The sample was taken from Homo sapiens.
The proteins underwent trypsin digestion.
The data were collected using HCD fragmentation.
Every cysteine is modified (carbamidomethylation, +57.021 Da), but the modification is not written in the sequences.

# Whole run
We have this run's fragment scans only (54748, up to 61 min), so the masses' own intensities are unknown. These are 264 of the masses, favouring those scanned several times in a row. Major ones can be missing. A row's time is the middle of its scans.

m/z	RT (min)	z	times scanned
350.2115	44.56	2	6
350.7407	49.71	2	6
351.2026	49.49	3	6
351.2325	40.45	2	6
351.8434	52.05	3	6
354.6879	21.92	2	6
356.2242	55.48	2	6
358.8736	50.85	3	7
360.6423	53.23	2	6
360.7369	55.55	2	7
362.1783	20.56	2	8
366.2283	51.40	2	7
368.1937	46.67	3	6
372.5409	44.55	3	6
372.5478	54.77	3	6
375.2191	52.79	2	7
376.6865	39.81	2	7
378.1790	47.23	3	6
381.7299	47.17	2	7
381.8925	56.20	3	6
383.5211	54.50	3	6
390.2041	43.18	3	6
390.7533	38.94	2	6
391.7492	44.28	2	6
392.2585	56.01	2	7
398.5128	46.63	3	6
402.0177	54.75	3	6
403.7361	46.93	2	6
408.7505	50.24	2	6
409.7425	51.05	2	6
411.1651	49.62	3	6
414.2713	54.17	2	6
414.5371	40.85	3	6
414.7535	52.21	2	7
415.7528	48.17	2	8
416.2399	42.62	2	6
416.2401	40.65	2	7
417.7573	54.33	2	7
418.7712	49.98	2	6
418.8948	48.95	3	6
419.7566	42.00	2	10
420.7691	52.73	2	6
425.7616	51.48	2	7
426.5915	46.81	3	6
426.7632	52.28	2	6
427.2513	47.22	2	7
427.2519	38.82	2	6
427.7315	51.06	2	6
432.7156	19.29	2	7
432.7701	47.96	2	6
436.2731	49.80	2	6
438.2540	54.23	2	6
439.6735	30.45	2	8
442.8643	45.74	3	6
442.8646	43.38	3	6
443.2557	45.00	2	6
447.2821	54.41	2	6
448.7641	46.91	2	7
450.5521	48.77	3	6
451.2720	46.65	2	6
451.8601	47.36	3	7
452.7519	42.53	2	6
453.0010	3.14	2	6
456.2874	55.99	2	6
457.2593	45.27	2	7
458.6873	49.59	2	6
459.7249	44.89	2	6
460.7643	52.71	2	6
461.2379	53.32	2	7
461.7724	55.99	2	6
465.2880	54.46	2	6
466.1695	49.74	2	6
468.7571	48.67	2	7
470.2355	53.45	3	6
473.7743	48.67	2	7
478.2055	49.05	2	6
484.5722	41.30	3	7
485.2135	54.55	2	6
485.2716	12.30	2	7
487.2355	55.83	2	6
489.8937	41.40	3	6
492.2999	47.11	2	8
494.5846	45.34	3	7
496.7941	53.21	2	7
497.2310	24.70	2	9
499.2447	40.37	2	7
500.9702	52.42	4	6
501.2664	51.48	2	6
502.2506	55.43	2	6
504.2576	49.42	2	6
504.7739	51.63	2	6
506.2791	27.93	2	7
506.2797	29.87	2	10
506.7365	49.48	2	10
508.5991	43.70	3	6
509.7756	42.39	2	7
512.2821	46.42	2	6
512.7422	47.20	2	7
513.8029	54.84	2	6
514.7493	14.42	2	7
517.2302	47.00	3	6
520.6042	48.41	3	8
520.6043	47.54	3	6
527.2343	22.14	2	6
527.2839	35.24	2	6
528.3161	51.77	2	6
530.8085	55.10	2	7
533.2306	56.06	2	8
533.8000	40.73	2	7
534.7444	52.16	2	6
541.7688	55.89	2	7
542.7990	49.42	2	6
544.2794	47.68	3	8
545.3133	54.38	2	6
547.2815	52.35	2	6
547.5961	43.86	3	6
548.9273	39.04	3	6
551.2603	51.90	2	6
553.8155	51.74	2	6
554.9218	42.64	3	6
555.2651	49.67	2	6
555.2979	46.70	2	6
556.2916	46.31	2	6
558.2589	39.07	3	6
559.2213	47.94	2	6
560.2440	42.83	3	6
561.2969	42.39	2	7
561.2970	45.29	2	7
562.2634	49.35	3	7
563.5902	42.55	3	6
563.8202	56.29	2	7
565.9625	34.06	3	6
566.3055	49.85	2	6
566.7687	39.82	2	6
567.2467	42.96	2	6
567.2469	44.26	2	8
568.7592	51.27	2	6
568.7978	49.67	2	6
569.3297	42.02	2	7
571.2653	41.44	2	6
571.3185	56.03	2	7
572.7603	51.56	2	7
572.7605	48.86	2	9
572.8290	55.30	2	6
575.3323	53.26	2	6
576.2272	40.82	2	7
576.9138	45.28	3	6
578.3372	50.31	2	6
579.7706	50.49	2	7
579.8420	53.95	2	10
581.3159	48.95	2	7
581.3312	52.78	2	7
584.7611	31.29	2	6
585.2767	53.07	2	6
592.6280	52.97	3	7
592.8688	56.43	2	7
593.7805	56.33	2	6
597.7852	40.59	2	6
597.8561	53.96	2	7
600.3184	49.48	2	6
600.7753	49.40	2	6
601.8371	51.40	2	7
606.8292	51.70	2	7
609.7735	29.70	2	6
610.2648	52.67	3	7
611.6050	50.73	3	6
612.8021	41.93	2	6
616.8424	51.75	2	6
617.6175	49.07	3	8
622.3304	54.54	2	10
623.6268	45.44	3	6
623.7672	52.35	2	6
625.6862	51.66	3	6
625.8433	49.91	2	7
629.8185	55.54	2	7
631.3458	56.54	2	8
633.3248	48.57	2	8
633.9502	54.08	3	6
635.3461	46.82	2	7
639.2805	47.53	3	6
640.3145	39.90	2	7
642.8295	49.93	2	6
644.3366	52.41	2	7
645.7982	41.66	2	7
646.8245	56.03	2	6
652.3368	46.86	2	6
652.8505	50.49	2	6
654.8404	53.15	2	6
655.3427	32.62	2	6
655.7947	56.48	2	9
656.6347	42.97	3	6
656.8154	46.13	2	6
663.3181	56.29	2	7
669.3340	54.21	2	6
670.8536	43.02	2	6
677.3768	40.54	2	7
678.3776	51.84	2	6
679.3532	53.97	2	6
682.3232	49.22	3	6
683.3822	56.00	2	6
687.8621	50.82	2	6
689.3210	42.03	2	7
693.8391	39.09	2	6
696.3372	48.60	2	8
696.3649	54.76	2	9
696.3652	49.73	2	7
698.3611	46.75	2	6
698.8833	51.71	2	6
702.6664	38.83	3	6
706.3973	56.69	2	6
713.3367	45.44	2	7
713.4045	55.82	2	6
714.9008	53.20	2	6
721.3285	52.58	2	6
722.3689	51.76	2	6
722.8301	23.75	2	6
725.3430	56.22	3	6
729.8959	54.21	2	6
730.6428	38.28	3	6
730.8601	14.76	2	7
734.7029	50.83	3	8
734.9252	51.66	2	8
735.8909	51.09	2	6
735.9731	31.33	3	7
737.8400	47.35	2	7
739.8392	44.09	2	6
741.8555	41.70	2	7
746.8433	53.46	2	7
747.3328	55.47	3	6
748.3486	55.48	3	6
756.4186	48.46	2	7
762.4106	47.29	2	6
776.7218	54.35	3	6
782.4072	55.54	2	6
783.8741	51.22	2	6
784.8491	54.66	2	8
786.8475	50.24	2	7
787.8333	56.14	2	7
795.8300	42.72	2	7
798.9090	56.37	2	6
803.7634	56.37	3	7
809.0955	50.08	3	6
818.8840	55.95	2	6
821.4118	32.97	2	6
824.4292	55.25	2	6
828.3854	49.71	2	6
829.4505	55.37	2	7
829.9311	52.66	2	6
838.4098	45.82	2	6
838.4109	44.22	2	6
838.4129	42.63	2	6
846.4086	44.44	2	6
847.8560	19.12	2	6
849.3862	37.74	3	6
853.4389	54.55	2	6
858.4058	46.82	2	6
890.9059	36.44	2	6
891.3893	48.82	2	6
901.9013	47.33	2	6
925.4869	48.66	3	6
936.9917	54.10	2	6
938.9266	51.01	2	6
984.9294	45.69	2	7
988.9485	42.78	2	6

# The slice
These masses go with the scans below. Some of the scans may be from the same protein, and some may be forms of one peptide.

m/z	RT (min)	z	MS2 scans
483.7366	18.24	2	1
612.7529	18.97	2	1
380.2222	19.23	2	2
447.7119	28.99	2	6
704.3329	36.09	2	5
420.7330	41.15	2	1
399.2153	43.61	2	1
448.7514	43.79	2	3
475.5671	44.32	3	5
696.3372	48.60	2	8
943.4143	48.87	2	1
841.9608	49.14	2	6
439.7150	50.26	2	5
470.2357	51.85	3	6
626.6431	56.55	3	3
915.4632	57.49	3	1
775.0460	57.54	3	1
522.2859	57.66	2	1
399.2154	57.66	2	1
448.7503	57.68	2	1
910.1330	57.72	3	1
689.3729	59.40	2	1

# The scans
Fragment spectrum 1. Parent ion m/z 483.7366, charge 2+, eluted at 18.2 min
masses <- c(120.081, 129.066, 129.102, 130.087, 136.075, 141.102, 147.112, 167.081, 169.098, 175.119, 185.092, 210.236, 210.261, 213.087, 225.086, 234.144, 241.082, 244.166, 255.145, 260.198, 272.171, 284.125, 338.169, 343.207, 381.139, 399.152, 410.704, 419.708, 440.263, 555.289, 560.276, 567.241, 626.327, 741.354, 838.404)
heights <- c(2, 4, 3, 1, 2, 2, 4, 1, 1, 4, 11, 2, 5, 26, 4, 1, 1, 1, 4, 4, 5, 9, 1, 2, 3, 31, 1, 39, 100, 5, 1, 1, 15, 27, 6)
Peptide: GAPDADPAPR
Confidence: near certain
Competing matches: none found
Annotation: y1 (175.119); y2 (272.171); y3 (343.207); y4 (440.263); y5 (555.289); y6 (626.327); y7 (741.354); y8 (838.404); y8++ (419.708); b2 (129.066); y2-NH3 (255.145); y8-H2O++ (410.704); int. AP-CO (141.102); int. AP (169.098); int. PD-CO (185.092); int. PD (213.087); int. APD (284.125); int. PDAD (399.152); int. PDADPA (567.241)

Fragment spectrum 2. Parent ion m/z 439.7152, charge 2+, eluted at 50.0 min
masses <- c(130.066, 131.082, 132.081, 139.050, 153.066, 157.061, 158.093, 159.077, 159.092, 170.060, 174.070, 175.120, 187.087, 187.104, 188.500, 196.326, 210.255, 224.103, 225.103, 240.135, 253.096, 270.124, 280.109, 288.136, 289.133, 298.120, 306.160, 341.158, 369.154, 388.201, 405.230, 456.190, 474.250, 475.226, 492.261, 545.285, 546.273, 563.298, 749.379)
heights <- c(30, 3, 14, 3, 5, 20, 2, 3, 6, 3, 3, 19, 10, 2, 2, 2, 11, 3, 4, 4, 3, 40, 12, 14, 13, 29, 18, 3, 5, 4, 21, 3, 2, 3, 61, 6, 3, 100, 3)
Peptide: EWASVMR
Confidence: near certain
Competing matches: none found
Annotation: y1 (175.120); y2 (306.160); y3 (405.230); y4 (492.261); y5 (563.298); y6 (749.379); y1-NH3 (158.093); y2-NH3 (289.133); y3-NH3 (388.201); y4-H2O (474.250); y5-H2O (545.285); y5-NH3 (546.273); b2-H2O (298.120); b3-H2O (369.154); b4-H2O (456.190); a2 (288.136); int. AS-CO (131.082); int. AS (159.077); Imm-W (159.092)

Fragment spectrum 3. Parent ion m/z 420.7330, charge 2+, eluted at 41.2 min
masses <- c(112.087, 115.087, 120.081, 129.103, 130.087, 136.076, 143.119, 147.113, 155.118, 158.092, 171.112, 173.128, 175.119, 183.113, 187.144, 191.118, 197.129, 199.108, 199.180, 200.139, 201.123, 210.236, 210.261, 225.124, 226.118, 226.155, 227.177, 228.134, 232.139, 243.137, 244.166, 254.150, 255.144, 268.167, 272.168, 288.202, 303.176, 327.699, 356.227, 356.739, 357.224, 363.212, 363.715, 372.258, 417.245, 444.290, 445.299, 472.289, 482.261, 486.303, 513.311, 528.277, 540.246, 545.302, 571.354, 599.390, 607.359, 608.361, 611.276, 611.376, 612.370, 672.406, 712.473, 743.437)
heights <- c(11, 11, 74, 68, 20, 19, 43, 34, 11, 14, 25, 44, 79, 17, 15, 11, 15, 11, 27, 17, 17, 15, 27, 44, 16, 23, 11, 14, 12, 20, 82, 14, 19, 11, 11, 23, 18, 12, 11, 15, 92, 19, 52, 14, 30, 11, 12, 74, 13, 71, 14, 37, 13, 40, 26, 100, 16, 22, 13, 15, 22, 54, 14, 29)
Peptide: (-17.03)-QLAQELR
Confidence: near certain
Competing matches: none found
Annotation: y1 (175.119); y2 (288.202); y3 (417.245); y4 (545.302); b2 (225.124); y1-NH3 (158.092); y4-NH3 (528.277); a2 (197.129); a3 (268.167); Imm-R-NH3 (112.087)

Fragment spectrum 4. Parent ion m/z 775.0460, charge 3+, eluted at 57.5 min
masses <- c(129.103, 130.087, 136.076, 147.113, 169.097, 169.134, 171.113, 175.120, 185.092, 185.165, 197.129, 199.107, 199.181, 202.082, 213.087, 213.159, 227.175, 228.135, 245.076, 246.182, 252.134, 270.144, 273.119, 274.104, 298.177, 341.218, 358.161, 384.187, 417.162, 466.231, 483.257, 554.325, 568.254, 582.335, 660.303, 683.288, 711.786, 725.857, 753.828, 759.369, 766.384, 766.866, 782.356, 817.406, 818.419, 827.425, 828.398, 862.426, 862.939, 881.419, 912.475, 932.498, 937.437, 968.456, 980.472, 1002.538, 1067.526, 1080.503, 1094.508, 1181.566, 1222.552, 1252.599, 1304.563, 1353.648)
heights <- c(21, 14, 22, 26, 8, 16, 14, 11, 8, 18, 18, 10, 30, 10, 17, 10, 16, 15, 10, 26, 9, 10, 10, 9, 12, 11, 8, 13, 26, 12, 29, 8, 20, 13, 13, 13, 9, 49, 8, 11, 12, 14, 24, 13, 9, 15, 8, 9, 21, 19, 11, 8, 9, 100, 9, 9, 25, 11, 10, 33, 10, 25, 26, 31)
Peptide: VGEM(+15.99)INVSVSGPSLLAAHGAPDAD
Confidence: toss-up
Competing matches: none found
Annotation: y4 (417.162); y10 (937.437); b6 (660.303); b7 (759.369); b8-H2O (828.398); a2 (129.103)

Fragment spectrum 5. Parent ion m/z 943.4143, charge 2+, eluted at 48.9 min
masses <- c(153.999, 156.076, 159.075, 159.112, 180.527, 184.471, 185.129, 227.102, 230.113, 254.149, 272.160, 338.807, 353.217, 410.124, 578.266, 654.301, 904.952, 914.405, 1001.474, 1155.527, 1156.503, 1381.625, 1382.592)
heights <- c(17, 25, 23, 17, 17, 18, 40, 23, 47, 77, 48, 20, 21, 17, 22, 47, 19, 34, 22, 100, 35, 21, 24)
Peptide: SAAMSGPEPGSPYPNTWH
Confidence: very likely
Competing matches: none found
Annotation: y1 (156.076); y5 (654.301); y7 (914.405); y10 (1155.527); y10++ (578.266); y12 (1381.625); b2 (159.075); b3 (230.113); int. PE (227.102)

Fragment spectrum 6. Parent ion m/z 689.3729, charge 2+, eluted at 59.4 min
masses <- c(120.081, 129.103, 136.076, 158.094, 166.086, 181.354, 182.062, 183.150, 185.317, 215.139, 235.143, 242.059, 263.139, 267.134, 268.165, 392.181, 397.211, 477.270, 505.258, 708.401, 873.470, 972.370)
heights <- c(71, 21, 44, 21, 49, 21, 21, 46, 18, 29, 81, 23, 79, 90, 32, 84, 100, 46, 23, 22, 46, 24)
Peptide: VYEIPGLEPITF
Confidence: near certain
Competing matches: none found
Annotation: y1 (166.086); y2 (267.134); y4 (477.270); y8 (873.470); b2 (263.139); b3 (392.181); a2 (235.143); int. IT (215.139); int. IPG (268.165); Imm-F (120.081); Imm-Y (136.076)

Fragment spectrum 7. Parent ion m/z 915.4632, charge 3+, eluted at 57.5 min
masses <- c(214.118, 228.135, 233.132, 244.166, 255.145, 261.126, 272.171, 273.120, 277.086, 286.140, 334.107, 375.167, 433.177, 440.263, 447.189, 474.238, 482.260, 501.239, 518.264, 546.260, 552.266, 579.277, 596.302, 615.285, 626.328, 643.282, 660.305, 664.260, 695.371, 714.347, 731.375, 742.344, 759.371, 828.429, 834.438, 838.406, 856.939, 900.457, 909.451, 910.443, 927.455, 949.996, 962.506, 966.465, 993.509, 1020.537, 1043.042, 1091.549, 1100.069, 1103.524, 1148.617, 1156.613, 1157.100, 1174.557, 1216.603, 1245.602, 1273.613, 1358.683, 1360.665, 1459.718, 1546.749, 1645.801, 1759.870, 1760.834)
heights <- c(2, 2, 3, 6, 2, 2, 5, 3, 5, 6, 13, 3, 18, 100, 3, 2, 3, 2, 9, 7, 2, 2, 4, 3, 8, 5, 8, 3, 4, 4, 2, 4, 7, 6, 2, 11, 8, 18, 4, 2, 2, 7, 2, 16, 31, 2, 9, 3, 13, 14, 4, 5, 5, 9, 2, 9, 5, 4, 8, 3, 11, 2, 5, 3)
Relative to scan 1, this peptide measures about 1777.91 Da heavier. Shared peaks include that scan's y2, y4, y6 and y8.
Peptide: VGEM(+15.99)INVSVSGPSLLAAHGAPDADPAPR
Confidence: near certain
Competing matches: none found
Annotation: y2 (272.171); y4 (440.263); y6 (626.328); y8 (838.406); y9 (909.451); y10 (966.465); y11 (1103.524); y11++ (552.266); y12 (1174.557); y13 (1245.602); y14 (1358.683); y17++ (828.429); y18++ (856.939); y19++ (900.457); y20++ (949.996); y21++ (993.509); y22++ (1043.042); y23++ (1100.069); y24++ (1156.613); b3 (286.140); b4 (433.177); b5 (546.260); b6 (660.305); b7 (759.371); b13 (1273.613); y2-NH3 (255.145); y12-NH3++ (579.277); y23-NH3++ (1091.549); b5-CH4SO (482.260); b6-CH4SO (596.302); b6-NH3 (643.282); b7-CH4SO (695.371); b7-NH3 (742.344); b9-H2O (927.455); a5 (518.264); a7 (731.375); int. NV (214.118); int. IN (228.135); int. M(+15.99)I-CO (233.132); int. M(+15.99)I (261.126); int. EM(+15.99) (277.086); int. GEM(+15.99) (334.107); int. M(+15.99)IN (375.167); int. GEM(+15.99)I (447.189); int. M(+15.99)INV (474.238)

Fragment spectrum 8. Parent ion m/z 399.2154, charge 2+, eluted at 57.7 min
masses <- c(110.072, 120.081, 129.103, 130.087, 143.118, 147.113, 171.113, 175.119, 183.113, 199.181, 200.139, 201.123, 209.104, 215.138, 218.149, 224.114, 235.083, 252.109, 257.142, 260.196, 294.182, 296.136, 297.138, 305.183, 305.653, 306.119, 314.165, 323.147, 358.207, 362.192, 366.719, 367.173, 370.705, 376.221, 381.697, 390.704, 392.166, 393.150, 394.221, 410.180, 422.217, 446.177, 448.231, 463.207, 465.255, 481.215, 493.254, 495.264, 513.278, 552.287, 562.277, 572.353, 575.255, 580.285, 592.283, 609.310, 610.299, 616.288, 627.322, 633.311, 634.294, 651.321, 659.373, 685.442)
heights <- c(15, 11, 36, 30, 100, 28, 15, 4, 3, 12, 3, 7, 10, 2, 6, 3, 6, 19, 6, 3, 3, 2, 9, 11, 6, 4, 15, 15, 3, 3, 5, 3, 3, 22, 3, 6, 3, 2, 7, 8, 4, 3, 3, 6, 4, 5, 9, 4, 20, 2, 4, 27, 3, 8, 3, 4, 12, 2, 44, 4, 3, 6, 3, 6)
Peptide: GINHASAK
Confidence: near certain
Competing matches: none found
Annotation: y1 (147.113); y2 (218.149); y3 (305.183); y4 (376.221); y5 (513.278); y5++ (257.142); y6 (627.322); y6++ (314.165); y7++ (370.705); b2 (171.113); b4 (422.217); b5 (493.254); b6 (580.285); b7 (651.321); y1-H2O (129.103); y1-NH3 (130.087); y2-H2O (200.139); y2-NH3 (201.123); y4-H2O (358.207); y5-H2O (495.264); y6-H2O (609.310); y6-NH3 (610.299); y6-NH3++ (305.653); y7-NH3++ (362.192); b6-H2O (562.277); b7-H2O (633.311); b7-NH3 (634.294); a2 (143.118); a4 (394.221); a5 (465.255); a6 (552.287); prec-NH3++ (390.704); int. HA (209.104); int. NH-CO (224.114); int. NH (252.109); int. HAS (296.136); int. NHA (323.147); int. HASA (367.173); int. NHAS (410.180); Imm-H (110.072)

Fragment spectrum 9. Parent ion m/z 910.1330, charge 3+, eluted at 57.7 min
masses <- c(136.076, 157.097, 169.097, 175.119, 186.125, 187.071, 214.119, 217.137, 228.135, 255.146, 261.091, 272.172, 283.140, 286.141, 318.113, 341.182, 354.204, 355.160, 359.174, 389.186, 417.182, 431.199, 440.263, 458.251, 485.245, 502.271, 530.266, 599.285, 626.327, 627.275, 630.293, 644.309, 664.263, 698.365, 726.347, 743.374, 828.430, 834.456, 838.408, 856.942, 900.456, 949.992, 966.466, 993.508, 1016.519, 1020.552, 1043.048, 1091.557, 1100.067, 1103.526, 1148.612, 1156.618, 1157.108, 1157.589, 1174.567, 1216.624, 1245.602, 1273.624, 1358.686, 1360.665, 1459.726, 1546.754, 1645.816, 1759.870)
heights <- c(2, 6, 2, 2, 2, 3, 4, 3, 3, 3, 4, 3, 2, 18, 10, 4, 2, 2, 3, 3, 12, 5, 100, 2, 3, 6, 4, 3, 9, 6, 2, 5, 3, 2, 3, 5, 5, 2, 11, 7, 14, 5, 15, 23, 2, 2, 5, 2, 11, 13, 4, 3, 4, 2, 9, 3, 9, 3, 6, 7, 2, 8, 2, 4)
Compared with scan 7, this peptide measures about 15.99 Da lighter. Shared peaks include that scan's y14, y17++, y18++, y19++, y20++, y21++, y22++ and y23++. Shifted by that mass: that scan's b4 to 417.182, b5 to 530.266, b6 to 644.309, b7 to 743.374.
Peptide: VGEMINVSVSGPSLLAAHGAPDADPAPR
Confidence: near certain
Competing matches: none found
Annotation: y1 (175.119); y2 (272.172); y4 (440.263); y6 (626.327); y8 (838.408); y10 (966.466); y11 (1103.526); y12 (1174.567); y13 (1245.602); y14 (1358.686); y17++ (828.430); y18++ (856.942); y19++ (900.456); y20++ (949.992); y21++ (993.508); y22++ (1043.048); y23++ (1100.067); b2 (157.097); b3 (286.141); b4 (417.182); b5 (530.266); b6 (644.309); b7 (743.374); b10 (1016.519); y2-NH3 (255.146); y23-NH3++ (1091.557); b7-NH3 (726.347); a4 (389.186); a5 (502.271); int. AP (169.097); int. NV-CO (186.125); int. GE (187.071); int. NV (214.119); int. IN (228.135); int. EM (261.091); int. GEM (318.113); int. VSGP (341.182); int. APDA (355.160); int. MIN (359.174); int. GEMI (431.199)

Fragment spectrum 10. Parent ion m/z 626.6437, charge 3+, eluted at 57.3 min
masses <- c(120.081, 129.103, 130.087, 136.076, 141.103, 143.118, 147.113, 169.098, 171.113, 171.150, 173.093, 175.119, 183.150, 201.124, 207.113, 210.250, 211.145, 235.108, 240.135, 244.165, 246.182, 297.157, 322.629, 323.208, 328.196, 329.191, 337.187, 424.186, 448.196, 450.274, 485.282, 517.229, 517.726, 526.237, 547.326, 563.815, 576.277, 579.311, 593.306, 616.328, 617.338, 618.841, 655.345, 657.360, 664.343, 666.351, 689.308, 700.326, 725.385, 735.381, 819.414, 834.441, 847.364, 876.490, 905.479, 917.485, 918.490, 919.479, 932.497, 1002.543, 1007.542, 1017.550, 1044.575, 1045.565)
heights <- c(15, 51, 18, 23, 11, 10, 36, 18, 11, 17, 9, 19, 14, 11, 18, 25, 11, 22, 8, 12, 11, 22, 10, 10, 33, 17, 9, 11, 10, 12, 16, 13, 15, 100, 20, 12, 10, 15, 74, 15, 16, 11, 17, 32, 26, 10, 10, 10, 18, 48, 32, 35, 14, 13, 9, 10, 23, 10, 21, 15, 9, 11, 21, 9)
Peptide: NKVDENM(+15.99)VIDETLDVK
Confidence: very likely
Competing matches: none found
Annotation: y1 (147.113); y2 (246.182); y7 (819.414); y8 (932.497); b6 (700.326); b7 (847.364); b7++ (424.186); y1-H2O (129.103); y1-NH3 (130.087)

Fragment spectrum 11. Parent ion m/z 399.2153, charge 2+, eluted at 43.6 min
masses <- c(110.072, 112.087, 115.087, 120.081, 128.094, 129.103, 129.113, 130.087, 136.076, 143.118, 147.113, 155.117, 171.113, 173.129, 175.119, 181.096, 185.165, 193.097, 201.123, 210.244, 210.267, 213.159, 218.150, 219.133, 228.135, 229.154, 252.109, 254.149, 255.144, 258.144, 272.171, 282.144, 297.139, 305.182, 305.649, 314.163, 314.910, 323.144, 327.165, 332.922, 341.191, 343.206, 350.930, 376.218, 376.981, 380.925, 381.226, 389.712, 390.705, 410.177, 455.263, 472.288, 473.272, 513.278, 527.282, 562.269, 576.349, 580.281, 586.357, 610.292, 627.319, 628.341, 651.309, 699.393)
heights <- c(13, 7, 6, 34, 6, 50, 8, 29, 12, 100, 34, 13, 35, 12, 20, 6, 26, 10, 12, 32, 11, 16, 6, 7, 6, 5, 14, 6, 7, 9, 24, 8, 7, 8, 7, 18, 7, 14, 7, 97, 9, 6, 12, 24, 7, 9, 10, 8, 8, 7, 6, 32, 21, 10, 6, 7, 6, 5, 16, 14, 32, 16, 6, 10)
Same precursor as scan 8, but 14 min earlier. Recurring here: scan 8's b7, y1, y2, y3, y4, y5, y6 and y6++.
Peptide: GINHASAK
Confidence: near certain
Competing matches: none found
Annotation: y1 (147.113); y2 (218.150); y3 (305.182); y4 (376.218); y5 (513.278); y6 (627.319); y6++ (314.163); b2 (171.113); b6 (580.281); b7 (651.309); y1-H2O (129.103); y1-NH3 (130.087); y2-NH3 (201.123); y6-NH3 (610.292); y6-NH3++ (305.649); b6-H2O (562.269); a2 (143.118); prec-NH3++ (390.705); int. NHA (323.144); int. NHAS (410.177); Imm-H (110.072)

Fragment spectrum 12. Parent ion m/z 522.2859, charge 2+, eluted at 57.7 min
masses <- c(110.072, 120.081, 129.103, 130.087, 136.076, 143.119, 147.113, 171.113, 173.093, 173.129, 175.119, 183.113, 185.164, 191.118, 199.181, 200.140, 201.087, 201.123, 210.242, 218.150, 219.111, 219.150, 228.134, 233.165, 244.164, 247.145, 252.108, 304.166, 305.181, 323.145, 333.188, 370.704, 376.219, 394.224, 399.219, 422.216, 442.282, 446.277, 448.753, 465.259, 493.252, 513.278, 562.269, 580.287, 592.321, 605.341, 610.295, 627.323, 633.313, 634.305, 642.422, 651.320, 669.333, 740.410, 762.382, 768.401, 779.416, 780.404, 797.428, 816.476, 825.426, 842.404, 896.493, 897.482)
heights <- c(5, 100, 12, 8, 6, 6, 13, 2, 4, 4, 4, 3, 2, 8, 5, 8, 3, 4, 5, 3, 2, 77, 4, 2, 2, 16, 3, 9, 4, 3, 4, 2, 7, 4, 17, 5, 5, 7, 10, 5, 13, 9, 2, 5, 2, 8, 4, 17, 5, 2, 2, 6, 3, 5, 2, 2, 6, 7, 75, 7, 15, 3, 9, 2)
Compared with scan 8, the neutral mass is about 246.14 Da heavier. Recurring here: that scan's y1, y2, y3, y4, y5, y6 and y7++.
Peptide: FVGINHASAK
Confidence: near certain
Competing matches: none found
Annotation: y1 (147.113); y2 (218.150); y3 (305.181); y4 (376.219); y5 (513.278); y6 (627.323); y7 (740.410); y7++ (370.704); y8 (797.428); y8++ (399.219); y9 (896.493); y9++ (448.753); b2 (247.145); b3 (304.166); y1-H2O (129.103); y1-NH3 (130.087); y2-H2O (200.140); y2-NH3 (201.123); y6-NH3 (610.295); y8-H2O (779.416); y8-NH3 (780.404); b6-NH3 (651.320); a2 (219.150); int. GI-CO (143.119); int. GI (171.113); int. IN (228.134); int. NH (252.108); int. NHA (323.145); int. GINH (422.216); Imm-H (110.072); Imm-F (120.081)

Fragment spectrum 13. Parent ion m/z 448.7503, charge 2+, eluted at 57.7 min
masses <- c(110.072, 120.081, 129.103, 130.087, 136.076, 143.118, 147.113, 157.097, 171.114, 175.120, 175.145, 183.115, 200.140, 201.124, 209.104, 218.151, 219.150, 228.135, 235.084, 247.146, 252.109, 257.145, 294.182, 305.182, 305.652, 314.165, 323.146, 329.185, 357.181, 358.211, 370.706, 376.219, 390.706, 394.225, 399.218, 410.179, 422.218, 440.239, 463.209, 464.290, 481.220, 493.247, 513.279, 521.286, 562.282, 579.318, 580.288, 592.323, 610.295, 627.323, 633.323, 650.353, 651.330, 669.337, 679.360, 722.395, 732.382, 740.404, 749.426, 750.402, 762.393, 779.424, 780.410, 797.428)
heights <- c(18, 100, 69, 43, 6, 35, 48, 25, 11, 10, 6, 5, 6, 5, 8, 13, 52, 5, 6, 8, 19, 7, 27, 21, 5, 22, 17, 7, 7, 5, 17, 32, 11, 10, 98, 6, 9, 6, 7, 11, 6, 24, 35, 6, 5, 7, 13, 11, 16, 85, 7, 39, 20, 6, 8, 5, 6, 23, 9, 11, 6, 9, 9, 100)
Compared with scan 8, the neutral mass is about 99.07 Da heavier. Shared peaks include scan 8's y2, y3, y4, y5, y5++, y6, y6++ and y7++. Shifted by that mass: that scan's b4 to 521.286 (b5 here), b5 to 592.323 (b6 here), b6 to 679.360 (b7 here), b7 to 750.402 (b8 here).
Peptide: VGINHASAK
Confidence: near certain
Competing matches: none found
Annotation: y1 (147.113); y2 (218.151); y3 (305.182); y4 (376.219); y5 (513.279); y5++ (257.145); y6 (627.323); y6++ (314.165); y7 (740.404); y7++ (370.706); y8 (797.428); y8++ (399.218); b2 (157.097); b5 (521.286); b6 (592.323); b7 (679.360); b8 (750.402); y1-NH3 (130.087); y2-H2O (200.140); y2-NH3 (201.124); y4-H2O (358.211); y6-NH3 (610.295); y6-NH3++ (305.652); y7-H2O (722.395); y8-H2O (779.424); y8-NH3 (780.410); y8-NH3++ (390.706); b8-H2O (732.382); a2 (129.103); prec-NH3++ (440.239); int. GI-CO (143.118); int. GI (171.114); int. HA (209.104); int. IN (228.135); int. NH (252.109); int. NHA (323.146); int. NHAS (410.179); int. GINH (422.218); Imm-H (110.072)

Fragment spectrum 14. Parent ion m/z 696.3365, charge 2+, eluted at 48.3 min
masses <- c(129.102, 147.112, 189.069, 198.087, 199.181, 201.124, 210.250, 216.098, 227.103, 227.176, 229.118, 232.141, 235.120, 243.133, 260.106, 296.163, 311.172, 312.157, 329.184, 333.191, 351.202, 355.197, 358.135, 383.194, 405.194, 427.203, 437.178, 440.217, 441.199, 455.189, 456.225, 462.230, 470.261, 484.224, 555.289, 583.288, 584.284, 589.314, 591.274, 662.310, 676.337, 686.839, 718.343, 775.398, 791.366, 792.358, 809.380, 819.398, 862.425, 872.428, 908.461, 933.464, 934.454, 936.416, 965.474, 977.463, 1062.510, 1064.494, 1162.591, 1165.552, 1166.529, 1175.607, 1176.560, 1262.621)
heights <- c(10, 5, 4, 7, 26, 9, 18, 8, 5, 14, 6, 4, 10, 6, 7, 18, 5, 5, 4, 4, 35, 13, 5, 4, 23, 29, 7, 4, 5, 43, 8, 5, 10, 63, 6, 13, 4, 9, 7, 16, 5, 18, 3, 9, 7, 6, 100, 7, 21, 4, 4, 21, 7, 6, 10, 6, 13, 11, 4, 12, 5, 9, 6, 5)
Peptide: (-17.03)-QLAMGVPEKPHSD
Confidence: near certain
Competing matches: none found
Annotation: y3 (358.135); y4 (455.189); y7++ (405.194); y8 (908.461); y9 (965.474); y11++ (584.284); b3 (296.163); b4 (427.203); b5 (484.224); b6 (583.288); b8 (809.380); y4-H2O (437.178); y12-H2O (1262.621); b8-H2O (791.366); b8-NH3 (792.358); int. MG (189.069); int. PE (227.103); int. PH (235.120); int. AMG (260.106); int. PEK (355.197); int. GVPE (383.194); int. PEKPH (589.314)

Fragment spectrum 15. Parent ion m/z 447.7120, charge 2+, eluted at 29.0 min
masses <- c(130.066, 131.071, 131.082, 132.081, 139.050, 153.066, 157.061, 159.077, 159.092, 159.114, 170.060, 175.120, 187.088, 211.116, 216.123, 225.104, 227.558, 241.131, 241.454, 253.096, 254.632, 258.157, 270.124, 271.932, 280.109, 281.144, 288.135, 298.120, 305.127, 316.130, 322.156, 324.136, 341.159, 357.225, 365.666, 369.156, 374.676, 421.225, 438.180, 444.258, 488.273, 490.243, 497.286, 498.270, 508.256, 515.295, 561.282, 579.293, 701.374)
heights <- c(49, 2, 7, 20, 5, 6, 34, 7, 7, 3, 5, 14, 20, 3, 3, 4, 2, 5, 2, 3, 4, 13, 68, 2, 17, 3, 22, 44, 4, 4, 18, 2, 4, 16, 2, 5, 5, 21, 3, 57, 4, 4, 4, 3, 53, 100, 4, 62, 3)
Compared with scan 2, the neutral mass is about 15.99 Da heavier. Recurring here: scan 2's y1. Moved by the same mass: that scan's y2 to 322.156, y3 to 421.225, y4 to 508.256, y5 to 579.293.
Peptide: EWASVM(+15.99)R
Confidence: near certain
Competing matches: none found
Annotation: y1 (175.120); y2 (322.156); y3 (421.225); y4 (508.256); y4++ (254.632); y5 (579.293); b2 (316.130); y2-CH4SO (258.157); y2-NH3 (305.127); y3-CH4SO (357.225); y4-CH4SO (444.258); y4-H2O (490.243); y5-CH4SO (515.295); y5-H2O (561.282); y5-H2O++ (281.144); y6-CH4SO (701.374); y6-NH3++ (374.676); b2-H2O (298.120); b3-H2O (369.156); a2 (288.135); Imm-W (159.092)

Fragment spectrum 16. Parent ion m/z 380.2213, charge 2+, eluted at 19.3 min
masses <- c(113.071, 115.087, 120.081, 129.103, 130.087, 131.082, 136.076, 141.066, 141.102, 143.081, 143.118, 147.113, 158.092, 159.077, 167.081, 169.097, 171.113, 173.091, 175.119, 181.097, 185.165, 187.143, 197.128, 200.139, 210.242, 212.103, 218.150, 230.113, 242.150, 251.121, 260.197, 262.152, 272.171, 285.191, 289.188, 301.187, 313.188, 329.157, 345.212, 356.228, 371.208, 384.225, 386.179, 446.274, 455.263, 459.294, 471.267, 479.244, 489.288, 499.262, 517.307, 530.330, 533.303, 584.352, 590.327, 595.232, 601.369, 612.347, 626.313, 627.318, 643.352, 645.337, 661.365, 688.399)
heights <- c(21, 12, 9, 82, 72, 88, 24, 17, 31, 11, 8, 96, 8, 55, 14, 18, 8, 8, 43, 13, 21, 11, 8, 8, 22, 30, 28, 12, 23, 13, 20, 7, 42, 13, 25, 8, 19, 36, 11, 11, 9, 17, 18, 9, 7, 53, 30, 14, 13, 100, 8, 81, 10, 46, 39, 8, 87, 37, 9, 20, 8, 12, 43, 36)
Peptide: ASAAGLAAK
Confidence: near certain
Competing matches: none found
Annotation: y1 (147.113); y2 (218.150); y3 (289.188); y5 (459.294); y6 (530.330); y7 (601.369); y7++ (301.187); y8 (688.399); b2 (159.077); b3 (230.113); y1-H2O (129.103); y1-NH3 (130.087); y2-H2O (200.139); b2-H2O (141.066); b3-H2O (212.103); a2 (131.082); int. AA-CO (115.087); int. AA (143.081); int. GL-CO (143.118); int. GL (171.113); int. AGL (242.150); int. AAGL (313.188)

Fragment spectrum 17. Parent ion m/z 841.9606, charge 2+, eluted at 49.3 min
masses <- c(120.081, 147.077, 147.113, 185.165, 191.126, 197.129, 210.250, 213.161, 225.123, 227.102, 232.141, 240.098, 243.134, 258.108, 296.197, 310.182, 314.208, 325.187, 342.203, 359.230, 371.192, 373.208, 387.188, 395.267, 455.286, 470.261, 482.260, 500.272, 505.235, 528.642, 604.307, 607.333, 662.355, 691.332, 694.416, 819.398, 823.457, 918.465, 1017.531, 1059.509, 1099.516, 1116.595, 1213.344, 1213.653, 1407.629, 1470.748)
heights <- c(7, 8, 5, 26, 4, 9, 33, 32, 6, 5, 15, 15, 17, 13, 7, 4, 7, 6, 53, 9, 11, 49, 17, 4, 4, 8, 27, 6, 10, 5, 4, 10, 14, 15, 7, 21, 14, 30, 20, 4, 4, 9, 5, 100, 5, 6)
Peptide: VLEQPVVVQSVGTDGR
Confidence: near certain
Competing matches: none found
Annotation: y2 (232.141); y5 (505.235); y6 (604.307); y7 (691.332); y8 (819.398); y9 (918.465); y10 (1017.531); y11 (1116.595); y12 (1213.653); y12++ (607.333); y14 (1470.748); b2 (213.161); b3 (342.203); b4 (470.261); y10-H2O++ (500.272); y13-H2O++ (662.355); a2 (185.165); a3 (314.208); int. PV (197.129); int. LE-H2O (225.123); int. EQ-H2O (240.098); int. LE (243.134); int. EQ (258.108); int. PVV (296.197); int. QPV (325.187); int. LEQ (371.192); int. PVVV (395.267)

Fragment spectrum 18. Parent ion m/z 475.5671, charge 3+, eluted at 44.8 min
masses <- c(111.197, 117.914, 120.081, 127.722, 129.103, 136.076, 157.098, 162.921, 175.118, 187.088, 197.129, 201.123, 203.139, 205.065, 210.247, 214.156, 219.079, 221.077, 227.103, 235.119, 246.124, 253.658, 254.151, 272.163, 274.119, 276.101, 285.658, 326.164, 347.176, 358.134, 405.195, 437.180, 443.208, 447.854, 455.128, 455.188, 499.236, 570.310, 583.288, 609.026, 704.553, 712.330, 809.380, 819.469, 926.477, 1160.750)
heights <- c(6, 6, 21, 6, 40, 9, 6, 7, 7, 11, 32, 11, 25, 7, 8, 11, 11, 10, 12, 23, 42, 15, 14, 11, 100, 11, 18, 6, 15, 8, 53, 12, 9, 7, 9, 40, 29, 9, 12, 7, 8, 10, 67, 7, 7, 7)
Against scan 14, the neutral mass is about 33.02 Da heavier. Recurring here: scan 14's y3, y4 and y7++.
Peptide: QLAM(+15.99)GVPEKPHSD
Confidence: near certain
Competing matches: none found
Annotation: y2 (221.077); y3 (358.134); y4 (455.188); y5 (583.288); y6 (712.330); y7 (809.380); y7++ (405.195); y4-H2O (437.180); b5-H2O (499.236); a2 (214.156); int. GVP (254.151); int. AM(+15.99)G (276.101)

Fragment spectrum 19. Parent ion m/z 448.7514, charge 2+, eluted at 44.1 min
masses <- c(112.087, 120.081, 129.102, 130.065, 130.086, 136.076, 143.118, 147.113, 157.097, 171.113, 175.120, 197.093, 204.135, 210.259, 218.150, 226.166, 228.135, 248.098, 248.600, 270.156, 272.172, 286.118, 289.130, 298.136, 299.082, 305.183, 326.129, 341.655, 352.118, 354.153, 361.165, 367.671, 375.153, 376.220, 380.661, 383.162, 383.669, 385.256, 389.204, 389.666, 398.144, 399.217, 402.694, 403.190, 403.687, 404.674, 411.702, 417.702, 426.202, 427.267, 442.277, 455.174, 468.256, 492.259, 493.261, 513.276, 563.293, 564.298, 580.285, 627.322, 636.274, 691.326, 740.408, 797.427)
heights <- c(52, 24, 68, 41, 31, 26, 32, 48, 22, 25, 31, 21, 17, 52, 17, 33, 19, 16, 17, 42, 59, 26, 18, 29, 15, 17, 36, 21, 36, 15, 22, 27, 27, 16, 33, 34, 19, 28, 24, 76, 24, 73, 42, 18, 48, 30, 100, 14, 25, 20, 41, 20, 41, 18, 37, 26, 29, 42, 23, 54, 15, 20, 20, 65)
Same precursor as scan 13, but 14 min earlier. The peaks in common include that scan's y2, y3, y4, y5, y6, y7, y8 and y8++.
Peptide: VGINHASAK
Confidence: near certain
Competing matches: none found
Annotation: y1 (147.113); y2 (218.150); y3 (305.183); y4 (376.220); y5 (513.276); y6 (627.322); y7 (740.408); y8 (797.427); y8++ (399.217); b2 (157.097); y1-NH3 (130.086); a2 (129.102)

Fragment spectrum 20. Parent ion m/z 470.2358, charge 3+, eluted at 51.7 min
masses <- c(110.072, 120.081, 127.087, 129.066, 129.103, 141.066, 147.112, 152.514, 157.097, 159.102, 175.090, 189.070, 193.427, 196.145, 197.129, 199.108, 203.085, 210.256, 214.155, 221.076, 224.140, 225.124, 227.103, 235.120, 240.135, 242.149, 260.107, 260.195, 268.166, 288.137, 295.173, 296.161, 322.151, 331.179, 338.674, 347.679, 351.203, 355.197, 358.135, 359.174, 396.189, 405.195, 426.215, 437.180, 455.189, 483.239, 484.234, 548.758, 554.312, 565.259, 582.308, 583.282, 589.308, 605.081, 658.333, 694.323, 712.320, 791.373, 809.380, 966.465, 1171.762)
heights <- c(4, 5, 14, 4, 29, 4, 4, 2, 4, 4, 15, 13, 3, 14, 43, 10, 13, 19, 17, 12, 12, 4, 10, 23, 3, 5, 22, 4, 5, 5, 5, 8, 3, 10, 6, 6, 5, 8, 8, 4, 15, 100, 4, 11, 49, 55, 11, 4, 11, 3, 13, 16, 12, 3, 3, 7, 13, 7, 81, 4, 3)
Compared with scan 18, the neutral mass is about 15.99 Da lighter. The peaks in common include scan 18's y2, y3, y4, y5, y6, y7 and y7++.
Peptide: QLAMGVPEKPHSD
Confidence: near certain
Competing matches: none found
Annotation: y2 (221.076); y3 (358.135); y4 (455.189); y5 (583.282); y6 (712.320); y7 (809.380); y7++ (405.195); y9++ (483.239); y10++ (548.758); b2 (242.149); y4-H2O (437.180); y6-H2O (694.323); y7-H2O (791.373); y7-H2O++ (396.189); b2-H2O (224.140); b2-NH3 (225.124); b3-H2O (295.173); b3-NH3 (296.161); b4-H2O (426.215); b6-H2O (582.308); a2 (214.155); int. GV-CO (129.103); int. GV (157.097); int. AM-CO (175.090); int. MG (189.070); int. VP (197.129); int. PE-CO (199.108); int. AM (203.085); int. PE (227.103); int. PH (235.120); int. AMG (260.107); int. MGV (288.137); int. PHS (322.151); int. PEK (355.197); int. AMGV (359.174); int. PEKPH (589.308); Imm-H (110.072)

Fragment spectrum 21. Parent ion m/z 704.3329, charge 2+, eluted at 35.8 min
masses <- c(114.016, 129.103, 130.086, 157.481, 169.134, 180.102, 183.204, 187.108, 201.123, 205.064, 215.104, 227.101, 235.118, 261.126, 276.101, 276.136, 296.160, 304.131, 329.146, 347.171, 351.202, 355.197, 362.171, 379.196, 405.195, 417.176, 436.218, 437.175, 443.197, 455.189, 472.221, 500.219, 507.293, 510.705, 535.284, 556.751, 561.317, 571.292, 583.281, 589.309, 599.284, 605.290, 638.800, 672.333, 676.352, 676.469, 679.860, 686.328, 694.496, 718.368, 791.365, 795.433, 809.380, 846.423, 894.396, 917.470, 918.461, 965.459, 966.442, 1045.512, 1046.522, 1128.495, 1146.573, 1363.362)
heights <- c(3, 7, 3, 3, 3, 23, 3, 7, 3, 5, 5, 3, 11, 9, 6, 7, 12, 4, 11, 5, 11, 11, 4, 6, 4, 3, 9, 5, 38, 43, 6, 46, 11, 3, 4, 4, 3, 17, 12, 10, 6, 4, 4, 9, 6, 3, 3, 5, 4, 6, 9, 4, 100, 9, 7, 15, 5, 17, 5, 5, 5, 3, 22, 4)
Compared with scan 14, the neutral mass is about 15.99 Da heavier. Recurring here: that scan's b3, y4, y7++ and y9. Shifted by that mass: that scan's b4 to 443.197, b5 to 500.219, b6 to 599.284.
Peptide: (-17.03)-QLAM(+15.99)GVPEKPHSD
Confidence: near certain
Competing matches: none found
Annotation: y4 (455.189); y5 (583.281); y7 (809.380); y7++ (405.195); y9 (965.459); y10++ (556.751); b3 (296.160); b4 (443.197); b5 (500.219); b6 (599.284); y4-H2O (437.175); y7-H2O (791.365); b4-CH4SO (379.196); b5-CH4SO (436.218); b6-CH4SO (535.284); a5 (472.221); a6 (571.292); prec-CH4SO++ (672.333); int. M(+15.99)G (205.064); int. PE (227.101); int. PH (235.118); int. AM(+15.99)G (276.101); int. M(+15.99)GV (304.131); int. PEK (355.197); int. PEKPH (589.309)

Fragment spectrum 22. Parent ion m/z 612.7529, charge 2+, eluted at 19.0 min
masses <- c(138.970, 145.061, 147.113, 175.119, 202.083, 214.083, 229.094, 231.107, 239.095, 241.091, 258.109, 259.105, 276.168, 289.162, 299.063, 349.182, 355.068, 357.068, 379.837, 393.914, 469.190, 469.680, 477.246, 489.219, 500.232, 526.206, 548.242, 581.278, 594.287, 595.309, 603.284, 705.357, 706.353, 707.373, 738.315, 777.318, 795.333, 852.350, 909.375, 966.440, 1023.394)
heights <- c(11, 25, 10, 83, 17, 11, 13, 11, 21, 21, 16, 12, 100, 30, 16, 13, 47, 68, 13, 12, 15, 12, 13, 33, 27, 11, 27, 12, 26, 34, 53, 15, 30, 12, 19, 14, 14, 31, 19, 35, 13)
Peptide: SGGGGGGGGSSW(+31.99)GGR
Confidence: very likely
Competing matches: none found
Annotation: y1 (175.119); y3 (289.162); y7 (738.315); y8 (795.333); y9 (852.350); y10 (909.375); b2 (145.061); b3 (202.083); b4 (259.105); y4-H2O (489.219); y8-H2O (777.318); b4-H2O (241.091); b9-H2O (526.206); a4 (231.107); int. GGGG (229.094)

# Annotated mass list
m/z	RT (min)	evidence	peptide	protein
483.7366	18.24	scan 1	GAPDADPAPR	INSIG1
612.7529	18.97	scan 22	SGGGGGGGGSSW(+31.99)GGR	HNRNPA0
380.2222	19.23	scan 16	ASAAGLAAK	INSIG1
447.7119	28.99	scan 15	EWASVM(+15.99)R	INSIG1
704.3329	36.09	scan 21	(-17.03)-QLAM(+15.99)GVPEKPHSD	INSIG1
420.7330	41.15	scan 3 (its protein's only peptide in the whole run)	(-17.03)-QLAQELR	MAP3K6 (rests on one peptide)
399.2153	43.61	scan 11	GINHASAK	INSIG1 (or a close relative)
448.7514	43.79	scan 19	VGINHASAK	INSIG1 (or a close relative)
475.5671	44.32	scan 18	QLAM(+15.99)GVPEKPHSD	INSIG1
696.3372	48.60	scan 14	(-17.03)-QLAMGVPEKPHSD	INSIG1
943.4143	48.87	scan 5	SAAMSGPEPGSPYPNTWH	INSIG1
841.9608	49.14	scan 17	VLEQPVVVQSVGTDGR	MRPL37
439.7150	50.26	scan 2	EWASVMR	INSIG1
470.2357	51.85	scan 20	QLAMGVPEKPHSD	INSIG1
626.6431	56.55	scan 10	NKVDENM(+15.99)VIDETLDVK	APLP2
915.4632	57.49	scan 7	VGEM(+15.99)INVSVSGPSLLAAHGAPDADPAPR	INSIG1
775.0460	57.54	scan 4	VGEM(+15.99)INVSVSGPSLLAAHGAPDAD (uncertain)	INSIG1, if the peptide is right
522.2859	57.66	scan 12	FVGINHASAK	INSIG1 (or a close relative)
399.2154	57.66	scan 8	GINHASAK	INSIG1 (or a close relative)
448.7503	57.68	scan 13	VGINHASAK	INSIG1 (or a close relative)
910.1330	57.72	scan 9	VGEMINVSVSGPSLLAAHGAPDADPAPR	INSIG1
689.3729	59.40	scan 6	VYEIPGLEPITF	MRPL37

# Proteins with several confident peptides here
- Scans 1, 2, 5, 7, 8, 9, 11, 12, 13, 14, 15, 16, 18, 19, 20 and 21: 9 peptides of Insulin-induced gene 1 protein (INSIG1, O15503). These scans cover residues 25-61, 64-81, 160-166, 171-180 and 265-277 of its 277 residues. 3 of the peptides could also come from a close relative. Scan 4 may belong here too.
- Scans 6 and 17: 2 peptides of Large ribosomal subunit protein mL37 (MRPL37, Q9BZE1). These scans cover residues 49-60 and 335-350 of its 423 residues.